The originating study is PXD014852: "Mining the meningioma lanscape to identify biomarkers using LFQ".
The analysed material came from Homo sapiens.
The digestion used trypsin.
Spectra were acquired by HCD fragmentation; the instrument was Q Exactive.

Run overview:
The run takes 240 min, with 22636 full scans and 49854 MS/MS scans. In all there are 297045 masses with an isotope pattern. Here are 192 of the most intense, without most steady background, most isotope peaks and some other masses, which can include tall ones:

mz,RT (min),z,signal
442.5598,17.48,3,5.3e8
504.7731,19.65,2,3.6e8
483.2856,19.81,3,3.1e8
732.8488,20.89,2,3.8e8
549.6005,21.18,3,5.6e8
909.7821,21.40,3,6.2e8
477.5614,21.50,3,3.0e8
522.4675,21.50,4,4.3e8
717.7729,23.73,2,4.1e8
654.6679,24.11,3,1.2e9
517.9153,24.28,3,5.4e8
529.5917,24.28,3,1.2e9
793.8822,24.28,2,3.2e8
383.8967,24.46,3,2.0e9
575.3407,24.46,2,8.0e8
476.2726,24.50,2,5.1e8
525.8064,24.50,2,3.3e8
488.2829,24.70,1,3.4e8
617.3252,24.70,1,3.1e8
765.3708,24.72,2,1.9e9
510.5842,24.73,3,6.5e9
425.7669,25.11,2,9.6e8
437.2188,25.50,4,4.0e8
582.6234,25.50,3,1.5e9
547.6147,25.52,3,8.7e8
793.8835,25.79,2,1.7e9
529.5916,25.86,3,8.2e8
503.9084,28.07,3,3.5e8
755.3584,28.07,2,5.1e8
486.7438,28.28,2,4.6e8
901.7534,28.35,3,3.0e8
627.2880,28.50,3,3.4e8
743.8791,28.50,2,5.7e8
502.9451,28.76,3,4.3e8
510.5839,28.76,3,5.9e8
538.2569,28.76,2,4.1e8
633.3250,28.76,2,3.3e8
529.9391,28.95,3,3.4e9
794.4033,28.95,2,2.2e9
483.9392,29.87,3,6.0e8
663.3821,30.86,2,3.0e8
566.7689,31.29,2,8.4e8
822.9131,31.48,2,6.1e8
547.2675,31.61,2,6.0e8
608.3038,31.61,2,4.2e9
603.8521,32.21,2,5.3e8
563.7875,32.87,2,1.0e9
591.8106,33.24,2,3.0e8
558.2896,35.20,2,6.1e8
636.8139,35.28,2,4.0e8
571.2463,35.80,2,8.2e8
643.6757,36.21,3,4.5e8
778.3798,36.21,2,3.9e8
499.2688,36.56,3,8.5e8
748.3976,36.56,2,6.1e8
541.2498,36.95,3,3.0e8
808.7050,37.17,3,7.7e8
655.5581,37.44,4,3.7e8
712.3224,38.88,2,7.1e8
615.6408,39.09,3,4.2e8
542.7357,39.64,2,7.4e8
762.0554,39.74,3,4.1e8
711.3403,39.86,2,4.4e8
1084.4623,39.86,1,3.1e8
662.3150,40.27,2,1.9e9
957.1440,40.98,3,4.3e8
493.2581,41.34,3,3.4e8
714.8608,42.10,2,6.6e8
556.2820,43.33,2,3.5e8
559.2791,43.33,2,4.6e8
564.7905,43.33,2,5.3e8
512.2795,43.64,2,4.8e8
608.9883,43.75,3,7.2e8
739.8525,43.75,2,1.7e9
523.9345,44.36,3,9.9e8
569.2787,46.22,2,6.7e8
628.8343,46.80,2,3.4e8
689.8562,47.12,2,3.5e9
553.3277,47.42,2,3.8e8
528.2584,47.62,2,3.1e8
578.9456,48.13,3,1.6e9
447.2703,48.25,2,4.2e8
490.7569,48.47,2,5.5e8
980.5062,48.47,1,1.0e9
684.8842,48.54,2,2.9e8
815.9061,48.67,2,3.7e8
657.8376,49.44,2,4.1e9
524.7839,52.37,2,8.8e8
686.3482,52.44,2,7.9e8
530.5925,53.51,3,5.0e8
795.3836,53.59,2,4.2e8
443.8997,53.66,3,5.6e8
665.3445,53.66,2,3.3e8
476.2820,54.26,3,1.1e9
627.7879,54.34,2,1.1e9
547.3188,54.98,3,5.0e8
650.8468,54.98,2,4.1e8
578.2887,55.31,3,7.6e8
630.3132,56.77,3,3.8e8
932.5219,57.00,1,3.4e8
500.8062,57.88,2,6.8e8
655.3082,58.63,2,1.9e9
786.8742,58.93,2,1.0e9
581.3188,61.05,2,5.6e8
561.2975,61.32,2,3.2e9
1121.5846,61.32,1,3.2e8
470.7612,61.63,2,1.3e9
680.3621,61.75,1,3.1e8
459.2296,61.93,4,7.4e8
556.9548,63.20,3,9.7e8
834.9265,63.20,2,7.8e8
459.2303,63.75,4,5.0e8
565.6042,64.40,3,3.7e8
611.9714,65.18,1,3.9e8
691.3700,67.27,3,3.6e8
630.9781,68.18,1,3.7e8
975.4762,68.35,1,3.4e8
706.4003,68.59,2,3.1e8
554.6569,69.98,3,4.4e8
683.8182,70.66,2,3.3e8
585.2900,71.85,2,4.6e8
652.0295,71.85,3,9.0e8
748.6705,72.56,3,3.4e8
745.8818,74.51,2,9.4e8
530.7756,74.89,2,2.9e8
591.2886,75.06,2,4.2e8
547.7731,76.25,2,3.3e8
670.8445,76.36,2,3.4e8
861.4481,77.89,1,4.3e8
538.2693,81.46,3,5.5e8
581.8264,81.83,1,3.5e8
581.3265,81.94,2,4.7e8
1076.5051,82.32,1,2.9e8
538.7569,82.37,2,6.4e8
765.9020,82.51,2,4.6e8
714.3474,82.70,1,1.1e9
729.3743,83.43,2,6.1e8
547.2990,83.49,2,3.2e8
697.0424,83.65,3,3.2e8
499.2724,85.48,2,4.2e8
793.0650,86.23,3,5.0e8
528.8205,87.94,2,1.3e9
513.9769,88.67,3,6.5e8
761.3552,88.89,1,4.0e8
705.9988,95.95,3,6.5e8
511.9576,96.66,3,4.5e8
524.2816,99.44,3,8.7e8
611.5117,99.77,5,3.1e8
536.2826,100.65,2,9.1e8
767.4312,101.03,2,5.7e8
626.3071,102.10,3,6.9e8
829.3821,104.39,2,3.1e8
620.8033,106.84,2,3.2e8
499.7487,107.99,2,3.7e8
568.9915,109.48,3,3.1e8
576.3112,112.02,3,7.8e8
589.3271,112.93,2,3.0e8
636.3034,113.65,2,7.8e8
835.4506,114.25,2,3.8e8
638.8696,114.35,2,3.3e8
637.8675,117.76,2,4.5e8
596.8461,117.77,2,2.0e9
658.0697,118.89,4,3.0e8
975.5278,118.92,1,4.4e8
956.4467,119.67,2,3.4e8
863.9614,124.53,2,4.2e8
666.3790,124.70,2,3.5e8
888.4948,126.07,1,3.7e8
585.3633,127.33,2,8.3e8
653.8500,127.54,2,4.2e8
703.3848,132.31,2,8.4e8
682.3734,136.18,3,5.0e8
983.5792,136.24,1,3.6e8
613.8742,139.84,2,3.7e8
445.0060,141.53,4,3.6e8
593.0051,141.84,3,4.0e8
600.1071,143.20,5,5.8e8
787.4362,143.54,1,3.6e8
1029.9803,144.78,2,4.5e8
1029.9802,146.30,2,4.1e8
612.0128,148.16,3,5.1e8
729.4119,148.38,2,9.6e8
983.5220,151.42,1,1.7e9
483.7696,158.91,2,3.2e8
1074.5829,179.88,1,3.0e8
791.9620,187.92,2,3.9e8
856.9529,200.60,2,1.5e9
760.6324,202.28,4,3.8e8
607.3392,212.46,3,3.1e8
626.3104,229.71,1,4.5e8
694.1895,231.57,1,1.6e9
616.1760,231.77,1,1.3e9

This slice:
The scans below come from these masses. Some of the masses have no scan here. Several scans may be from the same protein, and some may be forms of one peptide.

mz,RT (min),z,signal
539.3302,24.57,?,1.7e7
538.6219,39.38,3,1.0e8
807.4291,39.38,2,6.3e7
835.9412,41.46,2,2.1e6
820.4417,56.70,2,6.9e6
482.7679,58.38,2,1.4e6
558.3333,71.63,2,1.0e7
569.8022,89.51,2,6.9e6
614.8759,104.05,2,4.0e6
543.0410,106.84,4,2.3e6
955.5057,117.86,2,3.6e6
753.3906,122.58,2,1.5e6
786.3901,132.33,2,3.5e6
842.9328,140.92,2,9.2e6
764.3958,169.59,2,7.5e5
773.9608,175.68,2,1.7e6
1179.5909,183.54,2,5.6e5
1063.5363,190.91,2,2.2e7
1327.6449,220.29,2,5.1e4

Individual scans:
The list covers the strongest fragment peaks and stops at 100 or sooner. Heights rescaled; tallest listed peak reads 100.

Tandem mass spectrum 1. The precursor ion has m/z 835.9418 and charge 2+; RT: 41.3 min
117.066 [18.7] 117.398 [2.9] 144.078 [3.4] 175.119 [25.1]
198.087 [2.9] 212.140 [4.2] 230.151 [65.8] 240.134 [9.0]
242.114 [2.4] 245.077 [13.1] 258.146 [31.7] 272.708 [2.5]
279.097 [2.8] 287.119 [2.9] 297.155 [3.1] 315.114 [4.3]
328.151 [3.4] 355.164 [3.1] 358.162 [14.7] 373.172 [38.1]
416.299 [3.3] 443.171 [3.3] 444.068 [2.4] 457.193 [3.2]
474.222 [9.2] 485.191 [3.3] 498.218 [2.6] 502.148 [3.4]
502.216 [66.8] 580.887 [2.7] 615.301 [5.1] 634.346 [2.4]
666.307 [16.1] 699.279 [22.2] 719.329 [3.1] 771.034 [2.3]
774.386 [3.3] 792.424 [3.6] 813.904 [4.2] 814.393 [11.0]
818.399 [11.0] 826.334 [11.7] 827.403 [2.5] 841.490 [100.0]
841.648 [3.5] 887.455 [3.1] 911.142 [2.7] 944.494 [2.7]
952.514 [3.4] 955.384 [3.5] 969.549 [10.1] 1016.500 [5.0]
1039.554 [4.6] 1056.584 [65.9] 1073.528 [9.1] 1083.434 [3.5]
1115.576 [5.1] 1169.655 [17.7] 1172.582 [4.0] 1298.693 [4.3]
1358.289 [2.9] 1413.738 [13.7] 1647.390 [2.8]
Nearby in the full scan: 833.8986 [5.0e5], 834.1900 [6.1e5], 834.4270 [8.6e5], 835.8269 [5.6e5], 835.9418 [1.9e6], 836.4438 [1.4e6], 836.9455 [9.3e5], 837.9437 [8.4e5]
Annotation:
y_1 +R	175.119
y_3 +LK	416.299
y_7	841.490
y_8 +Q	969.549
y_9 +S	1056.584
y_10 +I	1169.655
y_12 +DE	1413.738
b_2 +[+57.0215]-SL	258.146
b_3 +D	373.172
b_4 +E	502.216
b_5 +I	615.301
y_8-NH3	952.514
y_9-NH3	1039.554
b_2-H2O	240.134
b_3-H2O	355.164
a_1	117.066
a_2	230.151
a_4	474.222
int DE	245.077
int QPA	297.155
int LDE	358.162
Putative peptide: [+57.0215]-SLDEISQPAQELKR (uncertain)
From: Collagen alpha-3(VI) chain (COL6A3, P12111), if the peptide is right

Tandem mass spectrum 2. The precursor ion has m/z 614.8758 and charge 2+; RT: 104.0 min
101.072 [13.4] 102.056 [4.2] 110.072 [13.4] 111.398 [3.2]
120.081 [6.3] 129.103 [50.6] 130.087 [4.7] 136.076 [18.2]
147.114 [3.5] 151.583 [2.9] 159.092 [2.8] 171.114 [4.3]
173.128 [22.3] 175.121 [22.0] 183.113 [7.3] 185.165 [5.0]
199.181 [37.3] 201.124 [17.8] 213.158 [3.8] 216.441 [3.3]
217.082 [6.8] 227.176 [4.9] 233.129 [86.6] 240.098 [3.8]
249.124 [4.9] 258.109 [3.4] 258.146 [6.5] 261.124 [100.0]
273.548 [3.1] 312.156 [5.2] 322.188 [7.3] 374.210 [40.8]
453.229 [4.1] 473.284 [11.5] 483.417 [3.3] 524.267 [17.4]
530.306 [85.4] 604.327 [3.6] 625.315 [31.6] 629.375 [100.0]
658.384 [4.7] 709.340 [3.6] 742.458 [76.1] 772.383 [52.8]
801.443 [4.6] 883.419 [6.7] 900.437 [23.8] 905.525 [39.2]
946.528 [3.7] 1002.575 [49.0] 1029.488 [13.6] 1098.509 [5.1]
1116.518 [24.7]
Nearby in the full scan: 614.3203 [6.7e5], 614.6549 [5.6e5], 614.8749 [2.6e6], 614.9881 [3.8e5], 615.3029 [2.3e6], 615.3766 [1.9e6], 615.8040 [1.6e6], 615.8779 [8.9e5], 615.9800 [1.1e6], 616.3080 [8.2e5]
Annotation:
y_1 +R	175.121
y_4 +VAQ	473.284
y_5 +G	530.306
y_6 +V	629.375
y_7 +I	742.458
y_8 +Y	905.525
y_9 +P	1002.575
b_2 +LL	227.176
a_2	199.181
int VA	171.114
int IV-CO	185.165
int IV	213.158
int PY-CO	233.129
int PY	261.124
int LPY	374.210
Q immonium	101.072
Y immonium	136.076
Putative peptide: LLPYIVGVAQR (secure)
From: Collagen alpha-3(VI) chain (COL6A3, P12111)

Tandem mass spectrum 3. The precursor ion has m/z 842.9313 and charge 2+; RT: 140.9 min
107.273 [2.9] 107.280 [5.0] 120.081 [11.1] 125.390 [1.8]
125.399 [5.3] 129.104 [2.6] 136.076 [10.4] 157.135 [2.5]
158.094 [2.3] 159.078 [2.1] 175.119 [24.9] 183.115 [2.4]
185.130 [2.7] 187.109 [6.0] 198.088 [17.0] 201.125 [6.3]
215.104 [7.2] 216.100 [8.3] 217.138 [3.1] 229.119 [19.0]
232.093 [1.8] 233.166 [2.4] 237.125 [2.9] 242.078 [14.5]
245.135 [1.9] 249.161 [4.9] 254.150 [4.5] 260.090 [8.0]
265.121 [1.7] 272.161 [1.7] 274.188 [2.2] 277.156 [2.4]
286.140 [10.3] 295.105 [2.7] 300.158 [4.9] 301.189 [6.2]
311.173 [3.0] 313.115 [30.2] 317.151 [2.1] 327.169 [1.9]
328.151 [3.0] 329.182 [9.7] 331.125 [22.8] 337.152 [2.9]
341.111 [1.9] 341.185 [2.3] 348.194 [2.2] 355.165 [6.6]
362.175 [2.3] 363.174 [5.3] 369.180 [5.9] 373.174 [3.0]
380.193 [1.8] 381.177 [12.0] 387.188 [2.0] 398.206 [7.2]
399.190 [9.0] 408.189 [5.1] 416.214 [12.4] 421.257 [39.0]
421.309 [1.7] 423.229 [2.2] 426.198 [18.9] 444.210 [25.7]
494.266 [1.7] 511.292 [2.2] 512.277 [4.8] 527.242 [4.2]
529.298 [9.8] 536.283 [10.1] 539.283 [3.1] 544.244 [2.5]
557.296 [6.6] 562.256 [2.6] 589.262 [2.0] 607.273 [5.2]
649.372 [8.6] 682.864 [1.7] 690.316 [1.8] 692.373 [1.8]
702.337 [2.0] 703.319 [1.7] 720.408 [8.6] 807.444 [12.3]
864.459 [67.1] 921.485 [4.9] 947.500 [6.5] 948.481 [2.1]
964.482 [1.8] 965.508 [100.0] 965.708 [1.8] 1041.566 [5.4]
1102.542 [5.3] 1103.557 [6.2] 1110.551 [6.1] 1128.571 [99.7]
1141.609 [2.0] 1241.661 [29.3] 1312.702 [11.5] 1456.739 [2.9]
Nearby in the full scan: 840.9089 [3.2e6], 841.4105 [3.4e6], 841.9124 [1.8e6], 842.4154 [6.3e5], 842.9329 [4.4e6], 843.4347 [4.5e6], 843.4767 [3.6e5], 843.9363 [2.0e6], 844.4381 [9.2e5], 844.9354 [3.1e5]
Annotation:
y_1 +R	175.119
y_2 +V	274.188
y_3 +F	421.257
y_4 +D	536.283
y_5 +L	649.372
y_6 +A	720.408
y_7 +S	807.444
y_8 +G	864.459
y_9 +T	965.508
y_10 +Y	1128.571
y_11 +L	1241.661
y_12 +A	1312.702
y_14 +GS	1456.739
b_2 +LD	229.119
b_3 +G	286.140
b_4 +S	373.174
b_5 +A	444.210
b_6 +L	557.296
y_1-NH3	158.094
y_9-H2O	947.500
y_9-NH3	948.481
y_10-H2O	1110.551
b_4-H2O	355.165
b_5-H2O	426.198
b_6-H2O	539.283
a_2	201.125
a_5	416.214
a_6	529.298
int AL-CO	157.135
int SA	159.078
int AL	185.130
int GSA-H2O	198.088
int GSA	216.100
int YT-CO	237.125
int DGS-H2O	242.078
int LY-CO	249.161
int SAL-H2O	254.150
int DGS	260.090
int YT	265.121
int SAL	272.161
int LY	277.156
int ALD	300.158
int GSAL	329.182
int DGSA	331.125
int ALY	348.194
int DFV	362.175
int SALD	387.188
F immonium	120.081
Y immonium	136.076
Putative peptide: LDGSALYTGSALDFVR (secure)
From: Collagen alpha-3(VI) chain (COL6A3, P12111)

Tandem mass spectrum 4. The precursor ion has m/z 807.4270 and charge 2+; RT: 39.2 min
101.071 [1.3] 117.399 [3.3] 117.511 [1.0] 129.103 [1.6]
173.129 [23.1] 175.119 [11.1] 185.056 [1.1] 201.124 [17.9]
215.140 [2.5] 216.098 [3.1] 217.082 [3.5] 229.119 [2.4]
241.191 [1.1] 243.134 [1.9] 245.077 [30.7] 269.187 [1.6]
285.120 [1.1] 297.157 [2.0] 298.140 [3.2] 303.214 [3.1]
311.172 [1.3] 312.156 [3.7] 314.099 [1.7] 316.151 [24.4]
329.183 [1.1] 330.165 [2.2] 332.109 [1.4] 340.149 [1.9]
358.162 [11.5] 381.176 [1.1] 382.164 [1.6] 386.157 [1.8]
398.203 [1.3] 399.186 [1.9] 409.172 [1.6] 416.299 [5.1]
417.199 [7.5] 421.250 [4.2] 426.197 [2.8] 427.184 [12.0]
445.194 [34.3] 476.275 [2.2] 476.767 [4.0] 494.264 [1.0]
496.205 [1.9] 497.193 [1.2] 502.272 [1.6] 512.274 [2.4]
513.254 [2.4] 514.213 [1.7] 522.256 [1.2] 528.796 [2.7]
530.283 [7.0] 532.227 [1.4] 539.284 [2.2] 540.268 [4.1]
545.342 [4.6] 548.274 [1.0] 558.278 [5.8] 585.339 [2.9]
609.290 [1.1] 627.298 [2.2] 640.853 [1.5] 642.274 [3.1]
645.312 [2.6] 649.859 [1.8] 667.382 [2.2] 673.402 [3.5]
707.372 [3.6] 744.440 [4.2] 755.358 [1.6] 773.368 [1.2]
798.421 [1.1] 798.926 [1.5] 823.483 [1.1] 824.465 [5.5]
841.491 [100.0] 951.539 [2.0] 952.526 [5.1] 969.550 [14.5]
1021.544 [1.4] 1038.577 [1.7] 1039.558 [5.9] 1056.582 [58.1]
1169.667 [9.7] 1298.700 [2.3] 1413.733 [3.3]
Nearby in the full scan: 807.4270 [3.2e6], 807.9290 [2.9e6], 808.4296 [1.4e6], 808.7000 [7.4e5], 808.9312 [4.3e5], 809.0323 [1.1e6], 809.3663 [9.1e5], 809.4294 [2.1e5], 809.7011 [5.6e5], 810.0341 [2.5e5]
Annotation:
y_1 +R	175.119
y_2 +K	303.214
y_3 +L	416.299
y_4 +E	545.342
y_5 +Q	673.402
y_6 +A	744.440
y_7 +P	841.491
y_7++	421.250
y_8 +Q	969.550
y_9 +S	1056.582
y_9++	528.796
y_10 +I	1169.667
y_10++	585.339
y_11 +E	1298.700
y_11++	649.859
y_12 +D	1413.733
y_12++	707.372
b_2 +SL	201.124
b_3 +D	316.151
b_4 +E	445.194
b_5 +I	558.278
b_6 +S	645.312
b_7 +Q	773.368
y_7-H2O	823.483
y_7-NH3	824.465
y_8-H2O	951.539
y_8-NH3	952.526
y_8-H2O++	476.275
y_8-NH3++	476.767
y_9-H2O	1038.577
y_9-NH3	1039.558
y_11-H2O++	640.853
b_3-H2O	298.140
b_4-H2O	427.184
b_5-H2O	540.268
b_6-H2O	627.298
b_7-H2O	755.358
a_2	173.129
a_4	417.199
a_5	530.283
p-H2O++	798.421
int EI-CO	215.140
int SQ	216.098
int DE-CO	217.082
int LD	229.119
int EI	243.134
int DE	245.077
int QPA	297.157
int ISQ-H2O	311.172
int EIS-H2O	312.156
int ISQ	329.183
int EIS	330.165
int LDE-H2O	340.149
int LDE	358.162
int PAQE	426.197
int PAQEL	539.284
int PAQELK	667.382
Q immonium	101.071
p-H2O++ isotope	798.926
Putative peptide: SLDEISQPAQELKR (secure)
From: Collagen alpha-3(VI) chain (COL6A3, P12111)

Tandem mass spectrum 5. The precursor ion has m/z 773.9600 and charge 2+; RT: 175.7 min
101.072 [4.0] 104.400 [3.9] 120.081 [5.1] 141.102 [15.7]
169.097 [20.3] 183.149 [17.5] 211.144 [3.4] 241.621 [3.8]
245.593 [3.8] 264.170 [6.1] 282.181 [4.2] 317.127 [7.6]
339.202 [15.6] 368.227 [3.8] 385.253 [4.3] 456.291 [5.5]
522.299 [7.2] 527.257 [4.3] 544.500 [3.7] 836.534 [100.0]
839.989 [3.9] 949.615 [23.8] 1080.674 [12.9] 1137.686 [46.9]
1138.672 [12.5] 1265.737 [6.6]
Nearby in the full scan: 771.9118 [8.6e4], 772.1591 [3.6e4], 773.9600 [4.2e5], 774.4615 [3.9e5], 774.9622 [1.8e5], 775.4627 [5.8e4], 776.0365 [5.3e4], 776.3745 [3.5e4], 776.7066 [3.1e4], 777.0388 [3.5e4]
Annotation:
y_3 +PLR	385.253
y_4 +A	456.291
y_8	836.534
y_9 +L	949.615
y_11 +GM	1137.686
y_12 +Q	1265.737
b_2 +AP	169.097
b_3 +L	282.181
y_3-NH3	368.227
b_3-H2O	264.170
a_2	141.102
int PL-CO	183.149
int PL	211.144
int QGM	317.127
int PLQ	339.202
Q immonium	101.072
Putative peptide: APLQGMLPGLLAPLR (secure)
From: Collagen alpha-3(VI) chain (COL6A3, P12111)

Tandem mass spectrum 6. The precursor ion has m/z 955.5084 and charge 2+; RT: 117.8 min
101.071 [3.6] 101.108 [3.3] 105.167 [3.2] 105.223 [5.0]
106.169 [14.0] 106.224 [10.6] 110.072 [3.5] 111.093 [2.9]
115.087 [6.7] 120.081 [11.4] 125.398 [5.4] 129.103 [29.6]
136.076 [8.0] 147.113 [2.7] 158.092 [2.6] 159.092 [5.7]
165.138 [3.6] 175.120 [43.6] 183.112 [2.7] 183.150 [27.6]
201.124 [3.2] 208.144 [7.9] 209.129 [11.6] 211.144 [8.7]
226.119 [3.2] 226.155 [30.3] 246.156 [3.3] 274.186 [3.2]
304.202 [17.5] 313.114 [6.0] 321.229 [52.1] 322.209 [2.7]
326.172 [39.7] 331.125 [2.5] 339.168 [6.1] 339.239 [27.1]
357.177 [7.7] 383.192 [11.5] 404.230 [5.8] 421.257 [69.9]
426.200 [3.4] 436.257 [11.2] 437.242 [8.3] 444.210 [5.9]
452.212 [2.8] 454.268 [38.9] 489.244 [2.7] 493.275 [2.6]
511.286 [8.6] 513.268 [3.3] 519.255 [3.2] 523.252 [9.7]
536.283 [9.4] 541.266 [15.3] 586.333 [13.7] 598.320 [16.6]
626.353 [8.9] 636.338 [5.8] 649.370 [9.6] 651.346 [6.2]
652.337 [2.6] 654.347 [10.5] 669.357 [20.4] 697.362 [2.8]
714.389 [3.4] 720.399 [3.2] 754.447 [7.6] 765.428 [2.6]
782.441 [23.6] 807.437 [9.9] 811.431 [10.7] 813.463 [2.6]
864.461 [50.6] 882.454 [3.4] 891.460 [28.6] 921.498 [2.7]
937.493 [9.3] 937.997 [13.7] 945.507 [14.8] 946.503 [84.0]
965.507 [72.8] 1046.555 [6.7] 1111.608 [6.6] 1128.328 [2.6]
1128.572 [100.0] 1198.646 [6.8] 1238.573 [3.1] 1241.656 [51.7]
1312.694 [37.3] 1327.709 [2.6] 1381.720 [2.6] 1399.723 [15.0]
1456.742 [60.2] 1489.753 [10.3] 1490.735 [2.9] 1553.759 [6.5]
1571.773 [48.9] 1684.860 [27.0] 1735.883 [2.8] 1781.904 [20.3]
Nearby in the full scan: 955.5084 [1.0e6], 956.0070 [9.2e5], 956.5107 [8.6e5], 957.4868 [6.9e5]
Against scan 3, this peptide measures about 225.15 Da heavier. Shared peaks include that scan's y_6, y_7, y_8, y_9, y_10, y_11, y_12 and y_14. Shifted by that mass: scan 3's b_2 to 454.268 (b_4 here), b_3 to 511.286 (b_5 here), b_4 to 598.320 (b_6 here), b_5 to 669.357 (b_7 here), b_6 to 782.441 (b_8 here).
Annotation:
y_1 +R	175.120
y_2 +V	274.186
y_3 +F	421.257
y_4 +D	536.283
y_5 +L	649.370
y_6 +A	720.399
y_7 +S	807.437
y_8 +G	864.461
y_9 +T	965.507
y_10 +Y	1128.572
y_11 +L	1241.656
y_12 +A	1312.694
y_13 +S	1399.723
y_14 +G	1456.742
y_15 +D	1571.773
y_16 +L	1684.860
y_17 +P	1781.904
y_17++	891.460
b_2 +KP	226.155
b_3 +L	339.239
b_4 +D	454.268
b_5 +G	511.286
b_6 +S	598.320
b_7 +A	669.357
b_8 +L	782.441
b_9 +Y	945.507
b_10 +T	1046.555
b_15	1489.753
b_17 +FV	1735.883
y_1-NH3	158.092
y_3-NH3	404.230
y_4-NH3	519.255
y_13-H2O	1381.720
y_15-H2O	1553.759
y_17-H2O++	882.454
b_2-H2O	208.144
b_2-NH3	209.129
b_3-H2O	321.229
b_3-NH3	322.209
b_4-H2O	436.257
b_4-NH3	437.242
b_5-H2O	493.275
b_7-H2O	651.346
b_7-NH3	652.337
a_1	101.108
a_8	754.447
p-H2O++	946.503
int PL-CO	183.150
int PL	211.144
int PLD	326.172
int DGSA	331.125
int PLDG	383.192
int PLDGSA	541.266
F immonium	120.081
Y immonium	136.076
Putative peptide: KPLDGSALYTGSALDFVR (secure)
From: Collagen alpha-3(VI) chain (COL6A3, P12111)

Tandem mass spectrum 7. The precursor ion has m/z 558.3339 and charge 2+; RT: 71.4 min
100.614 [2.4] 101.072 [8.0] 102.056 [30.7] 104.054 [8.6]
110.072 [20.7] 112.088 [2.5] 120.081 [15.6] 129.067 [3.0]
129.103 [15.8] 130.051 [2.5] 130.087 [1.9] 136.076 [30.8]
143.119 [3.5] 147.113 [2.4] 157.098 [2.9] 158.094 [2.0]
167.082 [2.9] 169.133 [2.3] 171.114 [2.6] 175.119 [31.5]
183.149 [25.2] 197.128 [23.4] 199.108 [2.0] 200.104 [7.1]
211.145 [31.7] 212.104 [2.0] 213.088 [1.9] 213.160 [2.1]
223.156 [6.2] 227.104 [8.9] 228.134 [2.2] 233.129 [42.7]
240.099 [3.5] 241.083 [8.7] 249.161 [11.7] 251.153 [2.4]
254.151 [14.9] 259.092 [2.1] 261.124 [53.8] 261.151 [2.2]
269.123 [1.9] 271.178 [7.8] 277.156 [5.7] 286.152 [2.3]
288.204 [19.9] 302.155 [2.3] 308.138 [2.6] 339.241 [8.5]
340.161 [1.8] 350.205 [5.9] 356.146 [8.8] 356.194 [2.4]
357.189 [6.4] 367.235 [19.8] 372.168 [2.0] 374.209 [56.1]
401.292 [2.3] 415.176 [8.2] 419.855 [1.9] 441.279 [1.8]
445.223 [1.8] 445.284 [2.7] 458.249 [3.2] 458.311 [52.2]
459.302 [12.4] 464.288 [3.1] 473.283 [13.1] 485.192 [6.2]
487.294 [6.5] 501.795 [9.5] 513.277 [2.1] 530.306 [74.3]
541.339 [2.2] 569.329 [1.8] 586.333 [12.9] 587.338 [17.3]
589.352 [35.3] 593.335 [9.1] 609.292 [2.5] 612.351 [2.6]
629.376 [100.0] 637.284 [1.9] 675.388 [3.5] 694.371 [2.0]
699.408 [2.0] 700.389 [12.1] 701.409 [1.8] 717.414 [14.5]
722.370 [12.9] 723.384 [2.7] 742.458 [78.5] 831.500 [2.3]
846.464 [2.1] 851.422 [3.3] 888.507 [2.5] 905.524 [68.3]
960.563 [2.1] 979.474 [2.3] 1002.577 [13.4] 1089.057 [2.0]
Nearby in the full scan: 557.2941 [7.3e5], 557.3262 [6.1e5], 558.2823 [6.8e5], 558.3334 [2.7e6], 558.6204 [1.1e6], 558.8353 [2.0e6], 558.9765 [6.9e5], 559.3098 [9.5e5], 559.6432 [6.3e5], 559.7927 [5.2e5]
Relative to scan 2, this peptide measures about 113.08 Da lighter. Shared peaks include scan 2's y_1, y_4, y_5, y_6, y_8 and y_9.
Annotation:
y_1 +R	175.119
y_4 +VAQ	473.283
y_5 +G	530.306
y_6 +V	629.376
y_8 +YI	905.524
y_9 +P	1002.577
y_9++	501.795
b_2 +LP	211.145
b_3 +Y	374.209
b_4 +I	487.294
b_7 +VGV	742.458
y_1-NH3	158.094
y_2-NH3	286.152
y_3-NH3	357.189
y_5-NH3	513.277
y_6-NH3	612.351
a_2	183.149
a_4	459.302
int VG-CO	129.103
int VA-CO	143.119
int VG	157.098
int VA	171.114
int AQ	200.104
int IV	213.160
int GVA	228.134
int PY-CO	233.129
int YI-CO	249.161
int PY	261.124
int YI	277.156
int GVAQ	356.194
Q immonium	101.072
R-NH3 immonium	112.088
Y immonium	136.076
Putative peptide: LPYIVGVAQR (secure)
From: Collagen alpha-3(VI) chain (COL6A3, P12111)

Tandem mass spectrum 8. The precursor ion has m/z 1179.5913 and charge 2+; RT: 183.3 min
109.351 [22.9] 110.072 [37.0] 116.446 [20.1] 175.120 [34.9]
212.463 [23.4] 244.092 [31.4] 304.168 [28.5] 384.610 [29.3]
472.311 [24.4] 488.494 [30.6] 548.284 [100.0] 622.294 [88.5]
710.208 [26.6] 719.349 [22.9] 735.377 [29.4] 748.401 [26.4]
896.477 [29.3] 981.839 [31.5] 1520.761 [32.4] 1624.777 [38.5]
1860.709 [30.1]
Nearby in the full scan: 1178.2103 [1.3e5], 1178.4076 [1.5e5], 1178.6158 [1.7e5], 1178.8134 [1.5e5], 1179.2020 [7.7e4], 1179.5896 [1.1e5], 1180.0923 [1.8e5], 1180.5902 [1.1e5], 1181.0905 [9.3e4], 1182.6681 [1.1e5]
Annotation:
y_1 +R	175.120
y_4 +PEF	548.284
y_6 +TV	748.401
b_2 +[+43.0058]-AE	244.092
b_5 +LQH	622.294
b_6 +I	735.377
H immonium	110.072
Putative peptide: [+43.0058]-AELQHIATDDNLVFTVPEFR (outside chance)
From: Collagen alpha-3(VI) chain (COL6A3, P12111), if the peptide is right

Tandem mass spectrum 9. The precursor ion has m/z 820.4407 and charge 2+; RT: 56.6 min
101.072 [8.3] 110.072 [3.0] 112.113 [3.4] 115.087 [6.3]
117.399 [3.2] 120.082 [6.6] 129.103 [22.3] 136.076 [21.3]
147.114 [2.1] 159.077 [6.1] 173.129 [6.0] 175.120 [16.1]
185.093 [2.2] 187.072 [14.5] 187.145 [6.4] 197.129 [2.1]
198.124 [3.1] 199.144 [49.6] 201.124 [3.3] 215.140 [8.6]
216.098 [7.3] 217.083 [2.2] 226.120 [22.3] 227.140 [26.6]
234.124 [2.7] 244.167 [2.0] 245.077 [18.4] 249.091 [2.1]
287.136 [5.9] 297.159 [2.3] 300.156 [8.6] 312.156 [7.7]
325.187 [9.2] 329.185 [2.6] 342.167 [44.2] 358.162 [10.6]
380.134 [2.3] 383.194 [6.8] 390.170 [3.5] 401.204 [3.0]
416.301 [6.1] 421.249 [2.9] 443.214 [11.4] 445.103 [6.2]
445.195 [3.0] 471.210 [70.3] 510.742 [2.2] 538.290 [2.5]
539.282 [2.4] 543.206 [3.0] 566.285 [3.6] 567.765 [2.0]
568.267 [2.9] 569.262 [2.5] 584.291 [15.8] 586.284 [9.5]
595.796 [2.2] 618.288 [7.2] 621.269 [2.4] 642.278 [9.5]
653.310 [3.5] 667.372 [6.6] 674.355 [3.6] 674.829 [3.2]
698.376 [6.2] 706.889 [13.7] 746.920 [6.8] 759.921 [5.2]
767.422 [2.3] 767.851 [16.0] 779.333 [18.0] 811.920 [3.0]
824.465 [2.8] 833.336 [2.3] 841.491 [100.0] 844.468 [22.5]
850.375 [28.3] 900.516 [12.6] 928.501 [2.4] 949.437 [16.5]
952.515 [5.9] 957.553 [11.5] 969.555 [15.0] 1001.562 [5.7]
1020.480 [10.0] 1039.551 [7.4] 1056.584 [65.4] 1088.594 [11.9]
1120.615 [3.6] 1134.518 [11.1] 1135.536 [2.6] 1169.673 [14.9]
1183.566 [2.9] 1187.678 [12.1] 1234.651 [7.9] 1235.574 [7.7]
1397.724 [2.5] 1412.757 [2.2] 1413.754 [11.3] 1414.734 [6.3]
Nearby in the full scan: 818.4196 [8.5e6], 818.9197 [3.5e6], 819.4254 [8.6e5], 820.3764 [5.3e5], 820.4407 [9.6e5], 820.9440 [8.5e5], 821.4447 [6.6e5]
Compared with scan 4, the neutral mass is about 26.03 Da heavier. Recurring here: that scan's y_1, y_3, y_7, y_7++, y_8, y_9 and y_10. Moved by the same mass: that scan's b_4 to 471.210, b_5 to 584.291.
Annotation:
y_1 +R	175.120
y_3 +LK	416.301
y_7	841.491
y_7++	421.249
y_8 +Q	969.555
y_9 +S	1056.584
y_10 +I	1169.673
b_2 +[+26.0157]-SL	227.140
b_3 +D	342.167
b_4 +E	471.210
b_5 +I	584.291
y_7-NH3	824.465
y_9-NH3	1039.551
b_5-H2O	566.285
b_6-H2O	653.310
a_2	199.144
a_4	443.214
p-NH3++	811.920
int IS-CO	173.129
int QP-CO	198.124
int IS	201.124
int SQ	216.098
int DE-CO	217.083
int QP	226.120
int DE	245.077
int QPA	297.159
int ISQ	329.185
int LDE	358.162
int DEIS	445.195
int PAQEL	539.282
Q immonium	101.072
Putative peptide: [+26.0157]-SLDEISQPAQELKR (probable)
From: Collagen alpha-3(VI) chain (COL6A3, P12111)

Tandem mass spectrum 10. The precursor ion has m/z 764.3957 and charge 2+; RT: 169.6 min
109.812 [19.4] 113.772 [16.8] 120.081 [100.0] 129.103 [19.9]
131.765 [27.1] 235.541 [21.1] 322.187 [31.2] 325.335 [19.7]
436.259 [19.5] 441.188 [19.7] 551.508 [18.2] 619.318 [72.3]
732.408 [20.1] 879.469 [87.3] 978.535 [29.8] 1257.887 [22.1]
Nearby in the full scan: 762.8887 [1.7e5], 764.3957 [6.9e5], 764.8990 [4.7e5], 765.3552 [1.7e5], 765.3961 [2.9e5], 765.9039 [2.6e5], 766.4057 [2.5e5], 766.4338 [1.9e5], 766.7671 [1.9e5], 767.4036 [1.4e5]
Annotation:
y_2 +FR	322.187
y_5 +PAE	619.318
y_6 +I	732.408
y_7 +F	879.469
y_8 +V	978.535
F immonium	120.081
Putative peptide: FDSSLVFIPAEFR (probable)
From: Collagen alpha-3(VI) chain (COL6A3, P12111)

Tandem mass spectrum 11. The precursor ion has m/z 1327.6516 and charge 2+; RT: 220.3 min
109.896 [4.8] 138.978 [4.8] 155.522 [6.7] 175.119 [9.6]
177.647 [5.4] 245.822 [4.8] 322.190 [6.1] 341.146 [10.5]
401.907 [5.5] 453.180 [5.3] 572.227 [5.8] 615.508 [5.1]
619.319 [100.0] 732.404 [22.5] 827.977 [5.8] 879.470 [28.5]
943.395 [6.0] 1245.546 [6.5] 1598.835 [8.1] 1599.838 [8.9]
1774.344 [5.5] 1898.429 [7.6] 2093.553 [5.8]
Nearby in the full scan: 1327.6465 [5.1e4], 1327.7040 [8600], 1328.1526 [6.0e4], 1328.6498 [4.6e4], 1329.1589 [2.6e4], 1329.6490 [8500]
Against scan 10, the neutral mass is about 1126.51 Da heavier. Recurring here: that scan's y_2, y_5, y_6 and y_7.
Annotation:
y_1 +R	175.119
y_2 +F	322.190
y_5 +PAE	619.319
y_6 +I	732.404
y_7 +F	879.470
y_14	1598.835
b_6	572.227
b_9 +LEE	943.395
y_14 isotope	1599.838
Putative peptide: GADQAELEEIAFDSSLVFIPAEFR (probable)
From: Collagen alpha-3(VI) chain (COL6A3, P12111)

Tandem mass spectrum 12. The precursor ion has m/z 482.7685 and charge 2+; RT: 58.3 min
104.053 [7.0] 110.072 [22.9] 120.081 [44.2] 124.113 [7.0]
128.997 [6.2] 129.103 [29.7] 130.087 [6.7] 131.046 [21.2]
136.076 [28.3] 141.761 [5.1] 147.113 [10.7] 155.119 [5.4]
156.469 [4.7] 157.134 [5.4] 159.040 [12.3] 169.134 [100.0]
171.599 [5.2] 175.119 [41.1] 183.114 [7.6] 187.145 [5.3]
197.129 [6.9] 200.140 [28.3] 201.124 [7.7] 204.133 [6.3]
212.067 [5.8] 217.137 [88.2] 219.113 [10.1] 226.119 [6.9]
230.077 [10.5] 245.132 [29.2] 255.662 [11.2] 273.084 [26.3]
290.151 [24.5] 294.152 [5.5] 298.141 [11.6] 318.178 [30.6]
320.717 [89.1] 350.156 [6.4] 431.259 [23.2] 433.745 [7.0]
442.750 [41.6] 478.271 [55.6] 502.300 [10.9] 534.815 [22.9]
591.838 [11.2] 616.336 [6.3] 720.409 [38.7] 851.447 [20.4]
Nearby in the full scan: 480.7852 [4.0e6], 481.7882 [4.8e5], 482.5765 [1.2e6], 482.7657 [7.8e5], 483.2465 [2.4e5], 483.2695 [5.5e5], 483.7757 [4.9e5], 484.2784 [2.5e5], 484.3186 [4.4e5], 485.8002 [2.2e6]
Annotation:
y_1 +K	147.113
y_3 +GN	318.178
y_4 +I	431.259
y_5 +A	502.300
y_7 +AF	720.409
y_8 +M	851.447
b_2 +IM	245.132
y_1-H2O	129.103
y_1-NH3	130.087
a_2	217.137
int AFA	290.151
int MAF	350.156
M immonium	104.053
F immonium	120.081
Putative peptide: IMAFAIGNK (secure)
From: Collagen alpha-3(VI) chain (COL6A3, P12111)

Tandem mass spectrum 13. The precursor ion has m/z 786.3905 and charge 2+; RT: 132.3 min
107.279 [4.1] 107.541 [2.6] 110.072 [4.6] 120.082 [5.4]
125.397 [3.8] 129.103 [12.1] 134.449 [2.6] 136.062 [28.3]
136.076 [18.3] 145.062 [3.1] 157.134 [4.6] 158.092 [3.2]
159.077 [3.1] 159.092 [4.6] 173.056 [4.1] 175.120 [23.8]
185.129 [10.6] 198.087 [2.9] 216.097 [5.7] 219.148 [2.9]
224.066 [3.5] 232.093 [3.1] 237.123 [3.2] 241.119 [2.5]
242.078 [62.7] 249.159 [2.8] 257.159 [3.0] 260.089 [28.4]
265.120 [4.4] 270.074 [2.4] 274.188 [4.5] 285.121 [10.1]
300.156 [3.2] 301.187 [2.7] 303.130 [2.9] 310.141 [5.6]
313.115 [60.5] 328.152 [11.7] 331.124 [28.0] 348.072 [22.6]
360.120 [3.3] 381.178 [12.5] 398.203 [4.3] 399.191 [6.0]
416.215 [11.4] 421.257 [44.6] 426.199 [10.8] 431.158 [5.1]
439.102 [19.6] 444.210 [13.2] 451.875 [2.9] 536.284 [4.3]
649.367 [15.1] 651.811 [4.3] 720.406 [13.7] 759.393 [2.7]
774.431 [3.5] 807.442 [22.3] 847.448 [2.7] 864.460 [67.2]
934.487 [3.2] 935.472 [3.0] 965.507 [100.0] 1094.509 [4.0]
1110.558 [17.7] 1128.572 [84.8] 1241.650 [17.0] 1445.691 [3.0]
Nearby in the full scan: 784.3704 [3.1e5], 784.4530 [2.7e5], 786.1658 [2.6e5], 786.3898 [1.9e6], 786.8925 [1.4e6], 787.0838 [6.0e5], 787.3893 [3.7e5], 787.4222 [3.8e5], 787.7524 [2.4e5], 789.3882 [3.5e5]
Against scan 3, this peptide measures about 113.08 Da lighter. Recurring here: that scan's y_4, y_5, y_6, y_7, y_8, y_9, y_10 and y_11. Shifted by that mass: scan 3's b_3 to 173.056 (b_2 here), b_4 to 260.089 (b_3 here), b_5 to 331.124 (b_4 here), b_6 to 444.210 (b_5 here).
Annotation:
y_1 +R	175.120
y_2 +V	274.188
y_3 +F	421.257
y_4 +D	536.284
y_5 +L	649.367
y_6 +A	720.406
y_7 +S	807.442
y_8 +G	864.460
y_9 +T	965.507
y_10 +Y	1128.572
y_11 +L	1241.650
b_2 +DG	173.056
b_3 +S	260.089
b_4 +A	331.124
b_5 +L	444.210
y_1-NH3	158.092
y_2-NH3	257.159
y_10-H2O	1110.558
b_3-H2O	242.078
b_4-H2O	313.115
b_5-H2O	426.199
a_2	145.062
a_3	232.093
a_4	303.130
a_5	416.215
int AL-CO	157.134
int SA	159.077
int AL	185.129
int GSA-H2O	198.087
int GSA	216.097
int YT-CO	237.123
int YT	265.120
int ALD	300.156
F immonium	120.082
Y immonium	136.076
Putative peptide: DGSALYTGSALDFVR (secure)
From: Collagen alpha-3(VI) chain (COL6A3, P12111)

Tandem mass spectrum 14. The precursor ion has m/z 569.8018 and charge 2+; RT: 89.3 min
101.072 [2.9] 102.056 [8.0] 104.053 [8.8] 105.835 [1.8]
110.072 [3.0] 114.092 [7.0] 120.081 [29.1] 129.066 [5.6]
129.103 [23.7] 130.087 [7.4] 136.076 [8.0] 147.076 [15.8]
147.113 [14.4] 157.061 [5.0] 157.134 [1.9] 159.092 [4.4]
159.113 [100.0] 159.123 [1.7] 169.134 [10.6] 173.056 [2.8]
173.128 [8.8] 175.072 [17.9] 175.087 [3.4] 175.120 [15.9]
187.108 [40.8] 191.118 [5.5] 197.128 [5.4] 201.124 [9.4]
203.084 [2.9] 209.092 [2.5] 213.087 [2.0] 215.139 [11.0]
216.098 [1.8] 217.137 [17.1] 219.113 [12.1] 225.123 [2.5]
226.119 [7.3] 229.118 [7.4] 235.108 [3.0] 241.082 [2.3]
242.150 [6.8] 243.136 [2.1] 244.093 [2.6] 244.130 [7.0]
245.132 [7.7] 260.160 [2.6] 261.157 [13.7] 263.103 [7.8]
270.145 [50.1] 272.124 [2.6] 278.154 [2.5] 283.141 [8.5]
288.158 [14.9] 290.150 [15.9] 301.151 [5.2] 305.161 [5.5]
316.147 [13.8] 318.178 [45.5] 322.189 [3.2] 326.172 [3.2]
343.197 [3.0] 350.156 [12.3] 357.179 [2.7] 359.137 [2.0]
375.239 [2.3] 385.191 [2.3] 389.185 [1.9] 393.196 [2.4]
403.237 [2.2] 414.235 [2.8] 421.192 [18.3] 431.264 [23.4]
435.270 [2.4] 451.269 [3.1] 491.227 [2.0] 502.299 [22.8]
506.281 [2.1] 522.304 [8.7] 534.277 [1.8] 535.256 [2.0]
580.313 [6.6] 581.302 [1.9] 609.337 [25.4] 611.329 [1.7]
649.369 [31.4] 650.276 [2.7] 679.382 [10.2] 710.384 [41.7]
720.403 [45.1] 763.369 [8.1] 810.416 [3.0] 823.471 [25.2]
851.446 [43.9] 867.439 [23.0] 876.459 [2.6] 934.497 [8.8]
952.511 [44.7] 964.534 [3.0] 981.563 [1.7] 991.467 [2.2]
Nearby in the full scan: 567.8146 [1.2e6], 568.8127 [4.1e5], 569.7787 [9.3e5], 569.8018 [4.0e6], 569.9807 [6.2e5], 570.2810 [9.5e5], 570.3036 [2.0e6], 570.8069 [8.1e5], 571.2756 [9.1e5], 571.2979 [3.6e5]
Against scan 12, this peptide measures about 174.07 Da heavier. Recurring here: scan 12's y_1, y_3, y_4, y_5, y_7 and y_8.
Annotation:
y_1 +K	147.113
y_2 +N	261.157
y_3 +G	318.178
y_4 +I	431.264
y_5 +A	502.299
y_6 +F	649.369
y_7 +A	720.403
y_8 +M	851.446
y_9 +I	964.534
b_2 +SS	175.072
b_3 +I	288.158
y_1-H2O	129.103
y_1-NH3	130.087
y_2-NH3	244.130
y_3-NH3	301.151
y_4-NH3	414.235
b_2-H2O	157.061
b_3-H2O	270.145
a_2	147.076
a_3	260.160
int AIG	242.150
int AFA	290.150
int MAF	350.156
int AFAI	403.237
int MAFA	421.192
M immonium	104.053
F immonium	120.081
Putative peptide: SSIMAFAIGNK (secure)
From: Collagen alpha-3(VI) chain (COL6A3, P12111)

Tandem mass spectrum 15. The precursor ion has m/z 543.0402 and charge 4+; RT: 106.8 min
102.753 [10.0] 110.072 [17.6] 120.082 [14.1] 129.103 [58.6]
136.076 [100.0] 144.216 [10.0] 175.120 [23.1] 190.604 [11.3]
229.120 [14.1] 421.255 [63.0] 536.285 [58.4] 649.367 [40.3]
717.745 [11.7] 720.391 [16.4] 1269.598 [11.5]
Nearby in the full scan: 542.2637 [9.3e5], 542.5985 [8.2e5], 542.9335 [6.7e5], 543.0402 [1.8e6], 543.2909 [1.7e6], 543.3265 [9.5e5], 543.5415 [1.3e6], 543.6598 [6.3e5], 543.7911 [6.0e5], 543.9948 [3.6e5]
Against scan 6, the neutral mass is about 259.13 Da heavier. The peaks in common include that scan's y_1, y_3, y_4, y_5 and y_6.
Annotation:
y_1 +R	175.120
y_3 +FV	421.255
y_4 +D	536.285
y_5 +L	649.367
y_6 +A	720.391
int LD	229.120
F immonium	120.082
Y immonium	136.076
Putative peptide: KMKPLDGSALYTGSALDFVR (probable)
From: Collagen alpha-3(VI) chain (COL6A3, P12111)

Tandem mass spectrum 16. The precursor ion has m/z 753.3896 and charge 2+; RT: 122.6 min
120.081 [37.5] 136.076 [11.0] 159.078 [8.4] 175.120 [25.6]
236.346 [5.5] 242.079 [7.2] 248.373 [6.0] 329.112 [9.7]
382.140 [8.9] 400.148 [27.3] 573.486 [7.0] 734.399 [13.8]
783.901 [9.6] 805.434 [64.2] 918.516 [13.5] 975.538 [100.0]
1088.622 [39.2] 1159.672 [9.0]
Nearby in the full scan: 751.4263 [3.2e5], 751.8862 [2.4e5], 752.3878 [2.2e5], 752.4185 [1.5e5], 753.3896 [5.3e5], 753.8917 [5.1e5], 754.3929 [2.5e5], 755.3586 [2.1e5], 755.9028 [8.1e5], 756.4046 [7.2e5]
Annotation:
y_1 +R	175.120
y_6	734.399
y_7 +A	805.434
y_8 +L	918.516
y_9 +G	975.538
y_10 +L	1088.622
y_11 +A	1159.672
b_3-H2O	242.079
b_4-H2O	329.112
b_5-H2O	400.148
int SA	159.078
F immonium	120.081
Putative peptide: DGSSALGLANFNAIR (secure)
From: Collagen alpha-3(VI) chain (COL6A3, P12111)

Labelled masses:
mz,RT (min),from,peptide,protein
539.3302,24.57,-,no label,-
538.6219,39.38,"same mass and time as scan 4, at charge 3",SLDEISQPAQELKR,COL6A3
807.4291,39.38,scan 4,SLDEISQPAQELKR,COL6A3
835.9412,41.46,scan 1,[+57.0215]-SLDEISQPAQELKR (uncertain),"COL6A3, if the peptide is right"
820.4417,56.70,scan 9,[+26.0157]-SLDEISQPAQELKR,COL6A3
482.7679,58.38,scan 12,IMAFAIGNK,COL6A3
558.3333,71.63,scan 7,LPYIVGVAQR,COL6A3
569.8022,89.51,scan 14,SSIMAFAIGNK,COL6A3
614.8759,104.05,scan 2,LLPYIVGVAQR,COL6A3
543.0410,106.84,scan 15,KMKPLDGSALYTGSALDFVR,COL6A3
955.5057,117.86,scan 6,KPLDGSALYTGSALDFVR,COL6A3
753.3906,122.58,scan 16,DGSSALGLANFNAIR,COL6A3
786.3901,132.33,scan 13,DGSALYTGSALDFVR,COL6A3
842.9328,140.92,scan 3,LDGSALYTGSALDFVR,COL6A3
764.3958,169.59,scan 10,FDSSLVFIPAEFR,COL6A3
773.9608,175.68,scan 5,APLQGMLPGLLAPLR,COL6A3
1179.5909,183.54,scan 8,[+43.0058]-AELQHIATDDNLVFTVPEFR (only a guess),"COL6A3, if the peptide is right"
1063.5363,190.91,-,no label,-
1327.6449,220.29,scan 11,GADQAELEEIAFDSSLVFIPAEFR,COL6A3

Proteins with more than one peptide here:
- Scans 2, 3, 4, 5, 6, 7, 9, 10, 11, 12, 13, 14, 15 and 16: 13 peptides of Collagen alpha-3(VI) chain (COL6A3, P12111). These scans cover residues 415-425, 451-465, 514-533, 561-609 and 611-625 of its 3177 residues. Scans 1 and 8 may belong here too.